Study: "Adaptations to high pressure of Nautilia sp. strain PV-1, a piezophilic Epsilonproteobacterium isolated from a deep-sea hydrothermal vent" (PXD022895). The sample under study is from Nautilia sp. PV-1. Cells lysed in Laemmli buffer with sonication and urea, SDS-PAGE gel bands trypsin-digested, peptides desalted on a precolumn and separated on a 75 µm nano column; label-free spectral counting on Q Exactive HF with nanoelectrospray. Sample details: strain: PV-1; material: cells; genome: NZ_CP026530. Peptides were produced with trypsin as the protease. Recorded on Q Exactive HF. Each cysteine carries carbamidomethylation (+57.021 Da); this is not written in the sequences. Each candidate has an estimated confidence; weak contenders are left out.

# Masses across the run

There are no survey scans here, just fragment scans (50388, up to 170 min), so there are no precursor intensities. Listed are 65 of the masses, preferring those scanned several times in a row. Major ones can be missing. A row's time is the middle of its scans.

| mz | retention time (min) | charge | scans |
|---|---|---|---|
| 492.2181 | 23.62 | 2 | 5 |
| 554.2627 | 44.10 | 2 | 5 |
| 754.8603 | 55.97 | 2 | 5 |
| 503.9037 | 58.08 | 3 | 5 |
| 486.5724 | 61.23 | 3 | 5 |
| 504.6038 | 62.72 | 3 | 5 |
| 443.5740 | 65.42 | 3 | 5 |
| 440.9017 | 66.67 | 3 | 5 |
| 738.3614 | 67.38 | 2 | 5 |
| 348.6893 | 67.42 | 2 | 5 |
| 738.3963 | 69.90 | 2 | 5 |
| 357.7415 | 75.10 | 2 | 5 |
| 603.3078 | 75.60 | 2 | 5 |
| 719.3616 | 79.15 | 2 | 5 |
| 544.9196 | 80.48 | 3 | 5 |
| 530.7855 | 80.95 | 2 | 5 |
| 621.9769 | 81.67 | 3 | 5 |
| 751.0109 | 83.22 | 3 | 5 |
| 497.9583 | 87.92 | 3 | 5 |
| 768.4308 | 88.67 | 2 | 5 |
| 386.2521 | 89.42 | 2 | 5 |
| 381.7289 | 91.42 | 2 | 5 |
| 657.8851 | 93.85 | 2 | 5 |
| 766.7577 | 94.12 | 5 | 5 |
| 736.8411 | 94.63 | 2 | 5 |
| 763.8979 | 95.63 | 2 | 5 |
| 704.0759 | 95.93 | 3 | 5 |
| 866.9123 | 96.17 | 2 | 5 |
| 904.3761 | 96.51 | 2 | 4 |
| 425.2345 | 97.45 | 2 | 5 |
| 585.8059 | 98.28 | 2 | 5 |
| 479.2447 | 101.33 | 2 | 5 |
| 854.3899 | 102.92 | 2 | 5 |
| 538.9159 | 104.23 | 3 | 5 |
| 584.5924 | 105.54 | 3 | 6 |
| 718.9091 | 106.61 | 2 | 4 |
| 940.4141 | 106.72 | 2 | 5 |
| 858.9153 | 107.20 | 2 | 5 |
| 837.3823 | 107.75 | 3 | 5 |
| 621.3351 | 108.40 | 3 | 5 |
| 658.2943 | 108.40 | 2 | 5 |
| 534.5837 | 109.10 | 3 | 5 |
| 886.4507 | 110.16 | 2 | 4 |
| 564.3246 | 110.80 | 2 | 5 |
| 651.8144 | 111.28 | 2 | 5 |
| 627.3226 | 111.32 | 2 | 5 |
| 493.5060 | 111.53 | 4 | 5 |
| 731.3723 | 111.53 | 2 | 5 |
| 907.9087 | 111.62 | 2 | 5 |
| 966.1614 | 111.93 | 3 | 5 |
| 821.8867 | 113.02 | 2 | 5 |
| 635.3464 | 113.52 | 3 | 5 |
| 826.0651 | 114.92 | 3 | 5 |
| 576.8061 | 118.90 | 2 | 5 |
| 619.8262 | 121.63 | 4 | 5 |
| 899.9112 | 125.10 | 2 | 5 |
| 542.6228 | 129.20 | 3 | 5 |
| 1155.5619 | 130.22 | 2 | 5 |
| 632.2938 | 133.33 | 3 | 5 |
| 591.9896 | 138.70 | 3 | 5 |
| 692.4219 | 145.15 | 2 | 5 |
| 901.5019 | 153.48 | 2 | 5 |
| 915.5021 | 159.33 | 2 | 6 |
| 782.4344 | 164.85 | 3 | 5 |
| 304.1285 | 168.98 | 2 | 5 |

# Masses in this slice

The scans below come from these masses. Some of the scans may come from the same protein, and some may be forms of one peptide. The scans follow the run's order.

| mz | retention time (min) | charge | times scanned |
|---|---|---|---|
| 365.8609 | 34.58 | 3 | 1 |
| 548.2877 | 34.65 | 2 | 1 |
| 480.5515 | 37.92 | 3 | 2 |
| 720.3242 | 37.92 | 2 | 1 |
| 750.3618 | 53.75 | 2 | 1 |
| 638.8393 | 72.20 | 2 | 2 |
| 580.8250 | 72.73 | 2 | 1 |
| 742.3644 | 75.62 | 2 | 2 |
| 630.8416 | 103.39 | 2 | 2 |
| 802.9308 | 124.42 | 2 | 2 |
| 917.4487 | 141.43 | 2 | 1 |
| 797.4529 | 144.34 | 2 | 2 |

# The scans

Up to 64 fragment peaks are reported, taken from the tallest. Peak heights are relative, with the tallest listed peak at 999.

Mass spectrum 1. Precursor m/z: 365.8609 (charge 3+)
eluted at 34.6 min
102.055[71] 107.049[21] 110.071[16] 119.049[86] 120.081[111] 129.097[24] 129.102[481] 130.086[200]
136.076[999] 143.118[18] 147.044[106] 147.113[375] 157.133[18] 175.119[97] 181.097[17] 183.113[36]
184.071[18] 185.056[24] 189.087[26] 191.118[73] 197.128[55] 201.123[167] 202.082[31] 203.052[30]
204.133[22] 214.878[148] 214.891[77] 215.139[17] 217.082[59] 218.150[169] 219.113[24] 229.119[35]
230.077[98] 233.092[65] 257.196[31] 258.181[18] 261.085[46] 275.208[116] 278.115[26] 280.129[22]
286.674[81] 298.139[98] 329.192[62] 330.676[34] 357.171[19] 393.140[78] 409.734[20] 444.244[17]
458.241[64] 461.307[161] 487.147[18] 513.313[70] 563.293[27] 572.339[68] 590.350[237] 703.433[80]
Call: YNDIESVKK (99%)
Source protein: Glutamate-1-semialdehyde 2,1-aminomutase (hemL, B9LA83, Nautilia profundicola)
Fragment assignments:
102.055[71] [immonium E] 107.049[21] [unknown] 110.071[16] [unknown] 119.049[86] [unknown] 120.081[111] [unknown] 129.097[24] [unknown] 129.102[481] [y1-H2O] 130.086[200] [y1-NH3]
136.076[999] [immonium Y] 143.118[18] [unknown] 147.044[106] [unknown] 147.113[375] [y1] 157.133[18] [unknown] 175.119[97] [unknown] 181.097[17] [unknown] 183.113[36] [unknown]
184.071[18] [unknown] 185.056[24] [unknown] 189.087[26] [int. ES-CO] 191.118[73] [unknown] 197.128[55] [unknown] 201.123[167] [int. DI-CO] 202.082[31] [int. ND-CO] 203.052[30] [unknown]
204.133[22] [unknown] 214.878[148] [unknown] 214.891[77] [unknown] 215.139[17] [unknown] 217.082[59] [int. ES] 218.150[169] [unknown] 219.113[24] [unknown] 229.119[35] [int. DI]
230.077[98] [int. ND] 233.092[65] [unknown] 257.196[31] [y2-H2O] 258.181[18] [y2-NH3] 261.085[46] [b2-NH3] 275.208[116] [y2] 278.115[26] [b2] 280.129[22] [unknown]
286.674[81] [y5-H2O^2+] 298.139[98] [unknown] 329.192[62] [unknown] 330.676[34] [unknown] 357.171[19] [unknown] 393.140[78] [b3] 409.734[20] [y7^2+] 444.244[17] [int. ESVK]
458.241[64] [y8-NH3^2+] 461.307[161] [y4] 487.147[18] [unknown] 513.313[70] [unknown] 563.293[27] [unknown] 572.339[68] [y5-H2O] 590.350[237] [y5] 703.433[80] [y6]

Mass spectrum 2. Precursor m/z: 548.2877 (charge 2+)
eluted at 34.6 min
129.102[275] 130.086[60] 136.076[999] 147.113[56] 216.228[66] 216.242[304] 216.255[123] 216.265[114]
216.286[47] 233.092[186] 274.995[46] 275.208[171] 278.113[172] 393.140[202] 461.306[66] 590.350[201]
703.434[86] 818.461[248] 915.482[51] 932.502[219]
The same neutral mass as scan 1, in a different charge state and at about the same time. Recurring here: scan 1's b2, b3, y1, y2, y4, y5 and y6.
Call: YNDIESVKK (99%)
Source protein: Glutamate-1-semialdehyde 2,1-aminomutase (hemL, B9LA83, Nautilia profundicola)
Fragment assignments:
129.102[275] [y1-H2O] 130.086[60] [y1-NH3] 136.076[999] [immonium Y] 147.113[56] [y1] 216.228[66] [unknown] 216.242[304] [unknown] 216.255[123] [unknown] 216.265[114] [unknown]
216.286[47] [unknown] 233.092[186] [unknown] 274.995[46] [unknown] 275.208[171] [y2] 278.113[172] [b2] 393.140[202] [b3] 461.306[66] [y4] 590.350[201] [y5]
703.434[86] [y6] 818.461[248] [y7] 915.482[51] [y8-NH3] 932.502[219] [y8]

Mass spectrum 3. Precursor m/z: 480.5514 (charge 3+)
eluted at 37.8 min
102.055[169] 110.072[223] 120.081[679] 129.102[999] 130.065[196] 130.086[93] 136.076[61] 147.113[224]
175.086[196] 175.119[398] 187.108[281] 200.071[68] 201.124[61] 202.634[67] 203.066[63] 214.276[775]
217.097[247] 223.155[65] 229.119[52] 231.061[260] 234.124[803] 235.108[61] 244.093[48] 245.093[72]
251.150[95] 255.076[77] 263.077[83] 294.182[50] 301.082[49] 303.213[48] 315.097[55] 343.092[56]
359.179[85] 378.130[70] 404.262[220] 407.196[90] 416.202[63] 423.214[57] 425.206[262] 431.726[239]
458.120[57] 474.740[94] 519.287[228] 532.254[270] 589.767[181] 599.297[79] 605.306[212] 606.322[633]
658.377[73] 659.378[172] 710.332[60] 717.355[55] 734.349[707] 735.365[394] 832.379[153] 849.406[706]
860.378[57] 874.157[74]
Call: NFDDVNESDTKR (99%)
Source protein: Glutamate-1-semialdehyde 2,1-aminomutase (hemL, B9LA83, Nautilia profundicola)
Fragment assignments:
102.055[169] [immonium E] 110.072[223] [unknown] 120.081[679] [immonium F] 129.102[999] [unknown] 130.065[196] [unknown] 130.086[93] [unknown] 136.076[61] [unknown] 147.113[224] [unknown]
175.086[196] [unknown] 175.119[398] [y1] 187.108[281] [unknown] 200.071[68] [unknown] 201.124[61] [unknown] 202.634[67] [y3^2+] 203.066[63] [int. SD] 214.276[775] [unknown]
217.097[247] [unknown] 223.155[65] [unknown] 229.119[52] [unknown] 231.061[260] [int. DD] 234.124[803] [a2] 235.108[61] [unknown] 244.093[48] [int. NE] 245.093[72] [b2-NH3]
251.150[95] [unknown] 255.076[77] [unknown] 263.077[83] [unknown] 294.182[50] [unknown] 301.082[49] [unknown] 303.213[48] [y2] 315.097[55] [unknown] 343.092[56] [unknown]
359.179[85] [y6-H2O^2+] 378.130[70] [int. FDD] 404.262[220] [y3] 407.196[90] [unknown] 416.202[63] [y7-H2O^2+] 423.214[57] [unknown] 425.206[262] [y7^2+] 431.726[239] [unknown]
458.120[57] [unknown] 474.740[94] [y8^2+] 519.287[228] [y4] 532.254[270] [y9^2+] 589.767[181] [y10^2+] 599.297[79] [unknown] 605.306[212] [unknown] 606.322[633] [y5]
658.377[73] [unknown] 659.378[172] [unknown] 710.332[60] [unknown] 717.355[55] [y6-H2O] 734.349[707] [unknown] 735.365[394] [y6] 832.379[153] [y7-NH3] 849.406[706] [y7]
860.378[57] [unknown] 874.157[74] [unknown]

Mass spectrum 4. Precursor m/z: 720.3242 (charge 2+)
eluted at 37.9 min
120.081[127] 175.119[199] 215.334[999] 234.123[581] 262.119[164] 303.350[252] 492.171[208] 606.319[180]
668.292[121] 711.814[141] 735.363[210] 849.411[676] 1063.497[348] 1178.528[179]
The same neutral mass as scan 3, in a different charge state and at about the same time. The peaks in common include that scan's y1, y5, y6 and y7.
Call: NFDDVNESDTKR (99%)
Source protein: Glutamate-1-semialdehyde 2,1-aminomutase (hemL, B9LA83, Nautilia profundicola)
Fragment assignments:
120.081[127] [immonium F] 175.119[199] [y1] 215.334[999] [unknown] 234.123[581] [a2] 262.119[164] [b2] 303.350[252] [unknown] 492.171[208] [b4] 606.319[180] [y5]
668.292[121] [unknown] 711.814[141] [precursor-NH3^2+] 735.363[210] [y6] 849.411[676] [y7] 1063.497[348] [y9] 1178.528[179] [y10]

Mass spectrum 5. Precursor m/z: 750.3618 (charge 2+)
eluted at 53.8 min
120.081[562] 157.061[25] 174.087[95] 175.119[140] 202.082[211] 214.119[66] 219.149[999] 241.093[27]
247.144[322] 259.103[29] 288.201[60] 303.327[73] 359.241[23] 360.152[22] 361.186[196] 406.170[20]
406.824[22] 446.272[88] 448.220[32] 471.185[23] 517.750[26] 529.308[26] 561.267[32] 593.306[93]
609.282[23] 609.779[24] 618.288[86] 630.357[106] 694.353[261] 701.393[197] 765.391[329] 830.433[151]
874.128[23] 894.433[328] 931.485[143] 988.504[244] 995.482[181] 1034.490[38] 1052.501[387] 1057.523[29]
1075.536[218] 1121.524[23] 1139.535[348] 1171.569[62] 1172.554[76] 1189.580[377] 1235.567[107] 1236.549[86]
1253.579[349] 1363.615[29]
Call: FVNSGTEATM(+15.99)SAIR (99%)
Source protein: Glutamate-1-semialdehyde 2,1-aminomutase (hemL, B9LA83, Nautilia profundicola)
Fragment assignments:
120.081[562] [immonium F] 157.061[25] [unknown] 174.087[95] [int. NS-CO] 175.119[140] [y1] 202.082[211] [int. NS] 214.119[66] [int. VN] 219.149[999] [a2] 241.093[27] [int. NSG-H2O]
247.144[322] [b2] 259.103[29] [int. NSG] 288.201[60] [y2] 303.327[73] [unknown] 359.241[23] [y3] 360.152[22] [int. NSGT] 361.186[196] [b3] 406.170[20] [unknown]
406.824[22] [unknown] 446.272[88] [y4] 448.220[32] [b4] 471.185[23] [unknown] 517.750[26] [y10-H2O^2+] 529.308[26] [y5-CH4SO] 561.267[32] [y11-H2O^2+] 593.306[93] [y5]
609.282[23] [unknown] 609.779[24] [unknown] 618.288[86] [y12-H2O^2+] 630.357[106] [y6-CH4SO] 694.353[261] [y6] 701.393[197] [y7-CH4SO] 765.391[329] [y7] 830.433[151] [y8-CH4SO]
874.128[23] [unknown] 894.433[328] [y8] 931.485[143] [y9-CH4SO] 988.504[244] [y10-CH4SO] 995.482[181] [y9] 1034.490[38] [y10-H2O] 1052.501[387] [y10] 1057.523[29] [unknown]
1075.536[218] [y11-CH4SO] 1121.524[23] [y11-H2O] 1139.535[348] [y11] 1171.569[62] [unknown] 1172.554[76] [unknown] 1189.580[377] [y12-CH4SO] 1235.567[107] [y12-H2O] 1236.549[86] [y12-NH3]
1253.579[349] [y12] 1363.615[29] [unknown]

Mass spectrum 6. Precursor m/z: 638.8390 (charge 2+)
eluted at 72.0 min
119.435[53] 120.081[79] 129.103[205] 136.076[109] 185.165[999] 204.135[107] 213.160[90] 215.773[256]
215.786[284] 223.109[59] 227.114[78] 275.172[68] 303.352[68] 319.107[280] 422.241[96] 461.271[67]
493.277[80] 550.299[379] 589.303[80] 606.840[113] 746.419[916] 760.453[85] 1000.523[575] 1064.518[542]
Call: VIGGGM(+15.99)PVGAFAGK (99%)
Source protein: Glutamate-1-semialdehyde 2,1-aminomutase (hemL, B9LA83, Nautilia profundicola)
Fragment assignments:
119.435[53] [unknown] 120.081[79] [immonium F] 129.103[205] [y1-H2O] 136.076[109] [unknown] 185.165[999] [a2] 204.135[107] [y2] 213.160[90] [b2] 215.773[256] [unknown]
215.786[284] [unknown] 223.109[59] [unknown] 227.114[78] [unknown] 275.172[68] [y3] 303.352[68] [unknown] 319.107[280] [int. GGGM(+15.99)] 422.241[96] [y4] 461.271[67] [unknown]
493.277[80] [y5] 550.299[379] [y6] 589.303[80] [y13^2+] 606.840[113] [precursor-CH4SO^2+] 746.419[916] [y8] 760.453[85] [unknown] 1000.523[575] [y12-CH4SO] 1064.518[542] [y12]

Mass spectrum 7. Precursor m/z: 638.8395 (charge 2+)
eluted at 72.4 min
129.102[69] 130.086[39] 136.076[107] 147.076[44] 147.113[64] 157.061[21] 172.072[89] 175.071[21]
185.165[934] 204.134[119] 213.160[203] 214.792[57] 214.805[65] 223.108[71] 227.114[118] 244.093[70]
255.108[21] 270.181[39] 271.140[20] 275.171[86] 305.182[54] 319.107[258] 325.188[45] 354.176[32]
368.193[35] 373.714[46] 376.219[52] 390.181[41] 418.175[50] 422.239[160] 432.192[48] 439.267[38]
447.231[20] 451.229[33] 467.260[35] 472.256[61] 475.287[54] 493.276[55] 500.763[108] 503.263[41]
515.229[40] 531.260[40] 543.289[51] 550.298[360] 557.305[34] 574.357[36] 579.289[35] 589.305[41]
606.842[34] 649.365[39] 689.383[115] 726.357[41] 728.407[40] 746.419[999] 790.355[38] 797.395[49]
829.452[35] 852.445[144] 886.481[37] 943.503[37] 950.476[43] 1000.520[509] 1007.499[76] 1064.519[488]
Same precursor as scan 6 and at about the same time. The peaks in common include that scan's y2, y3, y4, y5, y6, y8, y12 and y13^2+.
Call: VIGGGM(+15.99)PVGAFAGK (99%)
Source protein: Glutamate-1-semialdehyde 2,1-aminomutase (hemL, B9LA83, Nautilia profundicola)
Fragment assignments:
129.102[69] [y1-H2O] 130.086[39] [y1-NH3] 136.076[107] [unknown] 147.076[44] [unknown] 147.113[64] [y1] 157.061[21] [unknown] 172.072[89] [int. GGG] 175.071[21] [unknown]
185.165[934] [a2] 204.134[119] [y2] 213.160[203] [b2] 214.792[57] [unknown] 214.805[65] [unknown] 223.108[71] [unknown] 227.114[118] [unknown] 244.093[70] [unknown]
255.108[21] [unknown] 270.181[39] [b3] 271.140[20] [unknown] 275.171[86] [y3] 305.182[54] [unknown] 319.107[258] [int. GGGM(+15.99)] 325.188[45] [y7^2+] 354.176[32] [unknown]
368.193[35] [unknown] 373.714[46] [y8^2+] 376.219[52] [unknown] 390.181[41] [unknown] 418.175[50] [unknown] 422.239[160] [y4] 432.192[48] [unknown] 439.267[38] [unknown]
447.231[20] [y9^2+] 451.229[33] [unknown] 467.260[35] [b6-CH4SO] 472.256[61] [int. PVGAF] 475.287[54] [unknown] 493.276[55] [y5] 500.763[108] [unknown] 503.263[41] [a6]
515.229[40] [unknown] 531.260[40] [b6] 543.289[51] [int. PVGAFA] 550.298[360] [y6] 557.305[34] [y13-CH4SO^2+] 574.357[36] [unknown] 579.289[35] [unknown] 589.305[41] [y13^2+]
606.842[34] [precursor-CH4SO^2+] 649.365[39] [y7] 689.383[115] [unknown] 726.357[41] [unknown] 728.407[40] [unknown] 746.419[999] [y8] 790.355[38] [unknown] 797.395[49] [unknown]
829.452[35] [y9-CH4SO] 852.445[144] [unknown] 886.481[37] [y10-CH4SO] 943.503[37] [y11-CH4SO] 950.476[43] [y10] 1000.520[509] [y12-CH4SO] 1007.499[76] [y11] 1064.519[488] [y12]

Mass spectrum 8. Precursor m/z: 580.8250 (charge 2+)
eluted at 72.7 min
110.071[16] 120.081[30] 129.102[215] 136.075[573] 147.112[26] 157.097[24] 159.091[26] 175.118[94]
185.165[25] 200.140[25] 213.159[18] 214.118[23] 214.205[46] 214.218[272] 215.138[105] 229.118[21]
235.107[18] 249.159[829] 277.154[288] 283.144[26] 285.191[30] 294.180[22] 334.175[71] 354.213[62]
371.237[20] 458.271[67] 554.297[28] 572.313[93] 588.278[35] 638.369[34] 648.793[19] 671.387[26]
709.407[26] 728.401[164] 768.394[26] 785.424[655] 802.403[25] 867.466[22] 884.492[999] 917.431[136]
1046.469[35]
Call: YIVGGVNSPVR (99%)
Source protein: Glutamate-1-semialdehyde 2,1-aminomutase (hemL, B9LA83, Nautilia profundicola)
Fragment assignments:
110.071[16] [unknown] 120.081[30] [unknown] 129.102[215] [int. VG-CO] 136.075[573] [immonium Y] 147.112[26] [unknown] 157.097[24] [int. VG] 159.091[26] [unknown] 175.118[94] [y1]
185.165[25] [int. IV-CO] 200.140[25] [unknown] 213.159[18] [int. IV] 214.118[23] [int. VN] 214.205[46] [unknown] 214.218[272] [unknown] 215.138[105] [unknown] 229.118[21] [unknown]
235.107[18] [unknown] 249.159[829] [a2] 277.154[288] [b2] 283.144[26] [unknown] 285.191[30] [unknown] 294.180[22] [unknown] 334.175[71] [unknown] 354.213[62] [y3-NH3]
371.237[20] [y3] 458.271[67] [y4] 554.297[28] [y5-H2O] 572.313[93] [y5] 588.278[35] [unknown] 638.369[34] [unknown] 648.793[19] [unknown] 671.387[26] [y6]
709.407[26] [unknown] 728.401[164] [y7] 768.394[26] [y8-NH3] 785.424[655] [y8] 802.403[25] [unknown] 867.466[22] [y9-NH3] 884.492[999] [y9] 917.431[136] [unknown]
1046.469[35] [unknown]

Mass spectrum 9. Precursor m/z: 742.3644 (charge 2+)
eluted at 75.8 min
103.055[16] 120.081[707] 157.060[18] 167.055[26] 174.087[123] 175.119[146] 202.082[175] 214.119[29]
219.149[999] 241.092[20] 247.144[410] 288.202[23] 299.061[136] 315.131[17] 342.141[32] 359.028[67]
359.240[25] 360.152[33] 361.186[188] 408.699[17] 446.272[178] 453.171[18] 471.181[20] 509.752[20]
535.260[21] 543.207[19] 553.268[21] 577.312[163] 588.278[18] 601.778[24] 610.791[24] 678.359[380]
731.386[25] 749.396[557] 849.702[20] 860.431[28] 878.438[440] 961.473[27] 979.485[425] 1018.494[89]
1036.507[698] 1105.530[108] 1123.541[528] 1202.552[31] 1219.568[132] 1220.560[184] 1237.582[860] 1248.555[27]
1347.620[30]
Compared with scan 5, this peptide measures about 15.99 Da lighter. The peaks in common include that scan's b2, b3, y1, y2, y3 and y4. Shifted by that mass: that scan's y5 to 577.312, y6 to 678.359, y7 to 749.396, y8 to 878.438, y9 to 979.485.
Call: FVNSGTEATMSAIR (99%)
Source protein: Glutamate-1-semialdehyde 2,1-aminomutase (hemL, B9LA83, Nautilia profundicola)
Fragment assignments:
103.055[16] [unknown] 120.081[707] [immonium F] 157.060[18] [unknown] 167.055[26] [unknown] 174.087[123] [int. NS-CO] 175.119[146] [y1] 202.082[175] [int. NS] 214.119[29] [int. VN]
219.149[999] [a2] 241.092[20] [unknown] 247.144[410] [b2] 288.202[23] [y2] 299.061[136] [unknown] 315.131[17] [unknown] 342.141[32] [unknown] 359.028[67] [unknown]
359.240[25] [y3] 360.152[33] [int. NSGT] 361.186[188] [b3] 408.699[17] [unknown] 446.272[178] [y4] 453.171[18] [unknown] 471.181[20] [unknown] 509.752[20] [y10-H2O^2+]
535.260[21] [unknown] 543.207[19] [unknown] 553.268[21] [y11-H2O^2+] 577.312[163] [y5] 588.278[18] [b6-H2O] 601.778[24] [unknown] 610.791[24] [unknown] 678.359[380] [y6]
731.386[25] [y7-H2O] 749.396[557] [y7] 849.702[20] [unknown] 860.431[28] [y8-H2O] 878.438[440] [y8] 961.473[27] [y9-H2O] 979.485[425] [y9] 1018.494[89] [y10-H2O]
1036.507[698] [y10] 1105.530[108] [y11-H2O] 1123.541[528] [y11] 1202.552[31] [unknown] 1219.568[132] [y12-H2O] 1220.560[184] [y12-NH3] 1237.582[860] [y12] 1248.555[27] [unknown]
1347.620[30] [unknown]

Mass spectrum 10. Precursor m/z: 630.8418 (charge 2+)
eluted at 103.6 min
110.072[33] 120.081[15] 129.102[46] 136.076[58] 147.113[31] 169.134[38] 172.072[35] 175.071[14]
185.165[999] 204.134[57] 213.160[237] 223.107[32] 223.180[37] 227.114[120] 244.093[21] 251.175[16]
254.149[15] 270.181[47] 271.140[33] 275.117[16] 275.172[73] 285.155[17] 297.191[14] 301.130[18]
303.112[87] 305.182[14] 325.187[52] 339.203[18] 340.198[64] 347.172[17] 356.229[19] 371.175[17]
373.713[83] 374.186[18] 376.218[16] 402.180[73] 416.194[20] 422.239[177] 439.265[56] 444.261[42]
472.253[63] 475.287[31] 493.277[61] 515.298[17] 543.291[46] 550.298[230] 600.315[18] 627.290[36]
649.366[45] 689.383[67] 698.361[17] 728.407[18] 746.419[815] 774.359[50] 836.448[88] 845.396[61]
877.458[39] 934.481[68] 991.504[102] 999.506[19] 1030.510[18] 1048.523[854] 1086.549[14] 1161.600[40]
Compared with scan 6, this peptide measures about 15.99 Da lighter. The peaks in common include scan 6's b2, y2, y3, y4, y5, y6 and y8. Shifted by that mass: that scan's y12 to 1048.523.
Call: VIGGGMPVGAFAGK (99%)
Source protein: Glutamate-1-semialdehyde 2,1-aminomutase (hemL, B9LA83, Nautilia profundicola)
Fragment assignments:
110.072[33] [unknown] 120.081[15] [immonium F] 129.102[46] [y1-H2O] 136.076[58] [unknown] 147.113[31] [y1] 169.134[38] [unknown] 172.072[35] [int. GGG] 175.071[14] [unknown]
185.165[999] [a2] 204.134[57] [y2] 213.160[237] [b2] 223.107[32] [unknown] 223.180[37] [unknown] 227.114[120] [unknown] 244.093[21] [unknown] 251.175[16] [unknown]
254.149[15] [int. PVG] 270.181[47] [b3] 271.140[33] [unknown] 275.117[16] [unknown] 275.172[73] [y3] 285.155[17] [int. IGGG] 297.191[14] [unknown] 301.130[18] [unknown]
303.112[87] [int. GGGM] 305.182[14] [unknown] 325.187[52] [y7^2+] 339.203[18] [unknown] 340.198[64] [unknown] 347.172[17] [int. GAFA] 356.229[19] [unknown] 371.175[17] [unknown]
373.713[83] [y8^2+] 374.186[18] [unknown] 376.218[16] [unknown] 402.180[73] [unknown] 416.194[20] [unknown] 422.239[177] [y4] 439.265[56] [unknown] 444.261[42] [unknown]
472.253[63] [int. PVGAF] 475.287[31] [unknown] 493.277[61] [y5] 515.298[17] [unknown] 543.291[46] [int. PVGAFA] 550.298[230] [y6] 600.315[18] [unknown] 627.290[36] [unknown]
649.366[45] [y7] 689.383[67] [unknown] 698.361[17] [unknown] 728.407[18] [unknown] 746.419[815] [y8] 774.359[50] [unknown] 836.448[88] [unknown] 845.396[61] [unknown]
877.458[39] [y9] 934.481[68] [y10] 991.504[102] [y11] 999.506[19] [unknown] 1030.510[18] [unknown] 1048.523[854] [y12] 1086.549[14] [unknown] 1161.600[40] [y13]

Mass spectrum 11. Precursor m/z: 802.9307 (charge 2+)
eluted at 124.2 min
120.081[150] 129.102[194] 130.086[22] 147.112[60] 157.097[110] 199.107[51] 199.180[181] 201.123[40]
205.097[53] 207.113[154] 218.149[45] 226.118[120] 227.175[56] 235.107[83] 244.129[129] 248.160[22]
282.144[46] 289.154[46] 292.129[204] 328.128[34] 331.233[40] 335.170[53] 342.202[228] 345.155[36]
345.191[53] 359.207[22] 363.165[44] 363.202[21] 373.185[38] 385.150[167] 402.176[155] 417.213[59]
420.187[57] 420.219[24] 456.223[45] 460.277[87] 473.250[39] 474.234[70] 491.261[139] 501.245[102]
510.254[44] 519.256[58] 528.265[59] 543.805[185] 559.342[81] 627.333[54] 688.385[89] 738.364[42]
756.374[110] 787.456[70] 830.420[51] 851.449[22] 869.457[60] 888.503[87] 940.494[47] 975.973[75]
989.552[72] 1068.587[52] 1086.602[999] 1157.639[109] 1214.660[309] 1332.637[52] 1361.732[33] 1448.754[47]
Call: GVSFGAPTTVEVELAK (99%)
Source protein: Glutamate-1-semialdehyde 2,1-aminomutase (hemL, B9LA83, Nautilia profundicola)
Fragment assignments:
120.081[150] [immonium F] 129.102[194] [a2] 130.086[22] [y1-NH3] 147.112[60] [y1] 157.097[110] [b2] 199.107[51] [int. PT] 199.180[181] [unknown] 201.123[40] [y2-NH3]
205.097[53] [int. FG] 207.113[154] [int. SF-CO] 218.149[45] [y2] 226.118[120] [b3-H2O] 227.175[56] [unknown] 235.107[83] [int. SF] 244.129[129] [b3] 248.160[22] [unknown]
282.144[46] [unknown] 289.154[46] [unknown] 292.129[204] [int. SFG] 328.128[34] [unknown] 331.233[40] [y3] 335.170[53] [unknown] 342.202[228] [int. VEL] 345.155[36] [unknown]
345.191[53] [unknown] 359.207[22] [unknown] 363.165[44] [int. SFGA] 363.202[21] [unknown] 373.185[38] [b4-H2O] 385.150[167] [unknown] 402.176[155] [unknown] 417.213[59] [unknown]
420.187[57] [unknown] 420.219[24] [unknown] 456.223[45] [unknown] 460.277[87] [y4] 473.250[39] [unknown] 474.234[70] [unknown] 491.261[139] [a6] 501.245[102] [b6-H2O]
510.254[44] [unknown] 519.256[58] [b6] 528.265[59] [int. PTTVE] 543.805[185] [y10^2+] 559.342[81] [y5] 627.333[54] [int. PTTVEV] 688.385[89] [y6] 738.364[42] [unknown]
756.374[110] [unknown] 787.456[70] [y7] 830.420[51] [unknown] 851.449[22] [unknown] 869.457[60] [unknown] 888.503[87] [y8] 940.494[47] [unknown] 975.973[75] [unknown]
989.552[72] [y9] 1068.587[52] [y10-H2O] 1086.602[999] [y10] 1157.639[109] [y11] 1214.660[309] [y12] 1332.637[52] [unknown] 1361.732[33] [y13] 1448.754[47] [y14]

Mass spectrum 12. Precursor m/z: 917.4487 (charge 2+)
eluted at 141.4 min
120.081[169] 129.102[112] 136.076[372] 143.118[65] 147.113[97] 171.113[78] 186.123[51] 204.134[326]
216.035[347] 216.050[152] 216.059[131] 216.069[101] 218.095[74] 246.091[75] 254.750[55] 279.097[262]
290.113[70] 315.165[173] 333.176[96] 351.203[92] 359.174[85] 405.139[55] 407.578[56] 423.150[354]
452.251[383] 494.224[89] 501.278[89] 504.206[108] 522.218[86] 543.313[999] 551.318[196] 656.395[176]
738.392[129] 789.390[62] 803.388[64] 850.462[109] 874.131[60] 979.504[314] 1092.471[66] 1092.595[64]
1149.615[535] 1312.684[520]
Call: GSYDVYGIEADIVTFGK (99%)
Source protein: Glutamate-1-semialdehyde 2,1-aminomutase (hemL, B9LA83, Nautilia profundicola)
Fragment assignments:
120.081[169] [immonium F] 129.102[112] [y1-H2O] 136.076[372] [immonium Y] 143.118[65] [int. GI-CO] 147.113[97] [y1] 171.113[78] [int. GI] 186.123[51] [y2-H2O] 204.134[326] [y2]
216.035[347] [unknown] 216.050[152] [unknown] 216.059[131] [unknown] 216.069[101] [unknown] 218.095[74] [unknown] 246.091[75] [unknown] 254.750[55] [unknown] 279.097[262] [int. YD]
290.113[70] [b3-H2O] 315.165[173] [unknown] 333.176[96] [unknown] 351.203[92] [y3] 359.174[85] [unknown] 405.139[55] [b4-H2O] 407.578[56] [unknown] 423.150[354] [b4]
452.251[383] [y4] 494.224[89] [a5] 501.278[89] [unknown] 504.206[108] [b5-H2O] 522.218[86] [b5] 543.313[999] [unknown] 551.318[196] [y5] 656.395[176] [unknown]
738.392[129] [unknown] 789.390[62] [unknown] 803.388[64] [unknown] 850.462[109] [y8] 874.131[60] [unknown] 979.504[314] [y9] 1092.471[66] [unknown] 1092.595[64] [y10]
1149.615[535] [y11] 1312.684[520] [y12]

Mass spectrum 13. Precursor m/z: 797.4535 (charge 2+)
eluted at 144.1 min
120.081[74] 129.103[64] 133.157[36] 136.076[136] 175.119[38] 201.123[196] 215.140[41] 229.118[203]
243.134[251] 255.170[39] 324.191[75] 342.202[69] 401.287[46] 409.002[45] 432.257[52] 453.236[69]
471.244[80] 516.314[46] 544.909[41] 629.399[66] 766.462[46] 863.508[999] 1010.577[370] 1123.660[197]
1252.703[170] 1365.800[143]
Call: unassigned

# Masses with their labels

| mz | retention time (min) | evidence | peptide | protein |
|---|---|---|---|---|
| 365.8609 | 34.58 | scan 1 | YNDIESVKK | hemL |
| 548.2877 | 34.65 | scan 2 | YNDIESVKK | hemL |
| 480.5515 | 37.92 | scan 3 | NFDDVNESDTKR | hemL |
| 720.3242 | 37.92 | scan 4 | NFDDVNESDTKR | hemL |
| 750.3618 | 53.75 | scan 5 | FVNSGTEATM(+15.99)SAIR | hemL |
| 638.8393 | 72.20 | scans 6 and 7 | VIGGGM(+15.99)PVGAFAGK | hemL |
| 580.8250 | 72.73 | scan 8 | YIVGGVNSPVR | hemL |
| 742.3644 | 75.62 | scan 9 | FVNSGTEATMSAIR | hemL |
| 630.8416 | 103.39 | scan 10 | VIGGGMPVGAFAGK | hemL |
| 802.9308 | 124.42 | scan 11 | GVSFGAPTTVEVELAK | hemL |
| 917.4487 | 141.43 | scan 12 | GSYDVYGIEADIVTFGK | hemL |
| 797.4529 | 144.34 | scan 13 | unknown | - |

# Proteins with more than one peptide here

- Scans 1, 2, 3, 4, 5, 6, 7, 8, 9, 10, 11 and 12: 7 peptides of Glutamate-1-semialdehyde 2,1-aminomutase (hemL, B9LA83, Nautilia profundicola). These scans cover residues 10-20, 78-93, 107-120, 177-185, 243-273 and 361-372 of its 420 residues.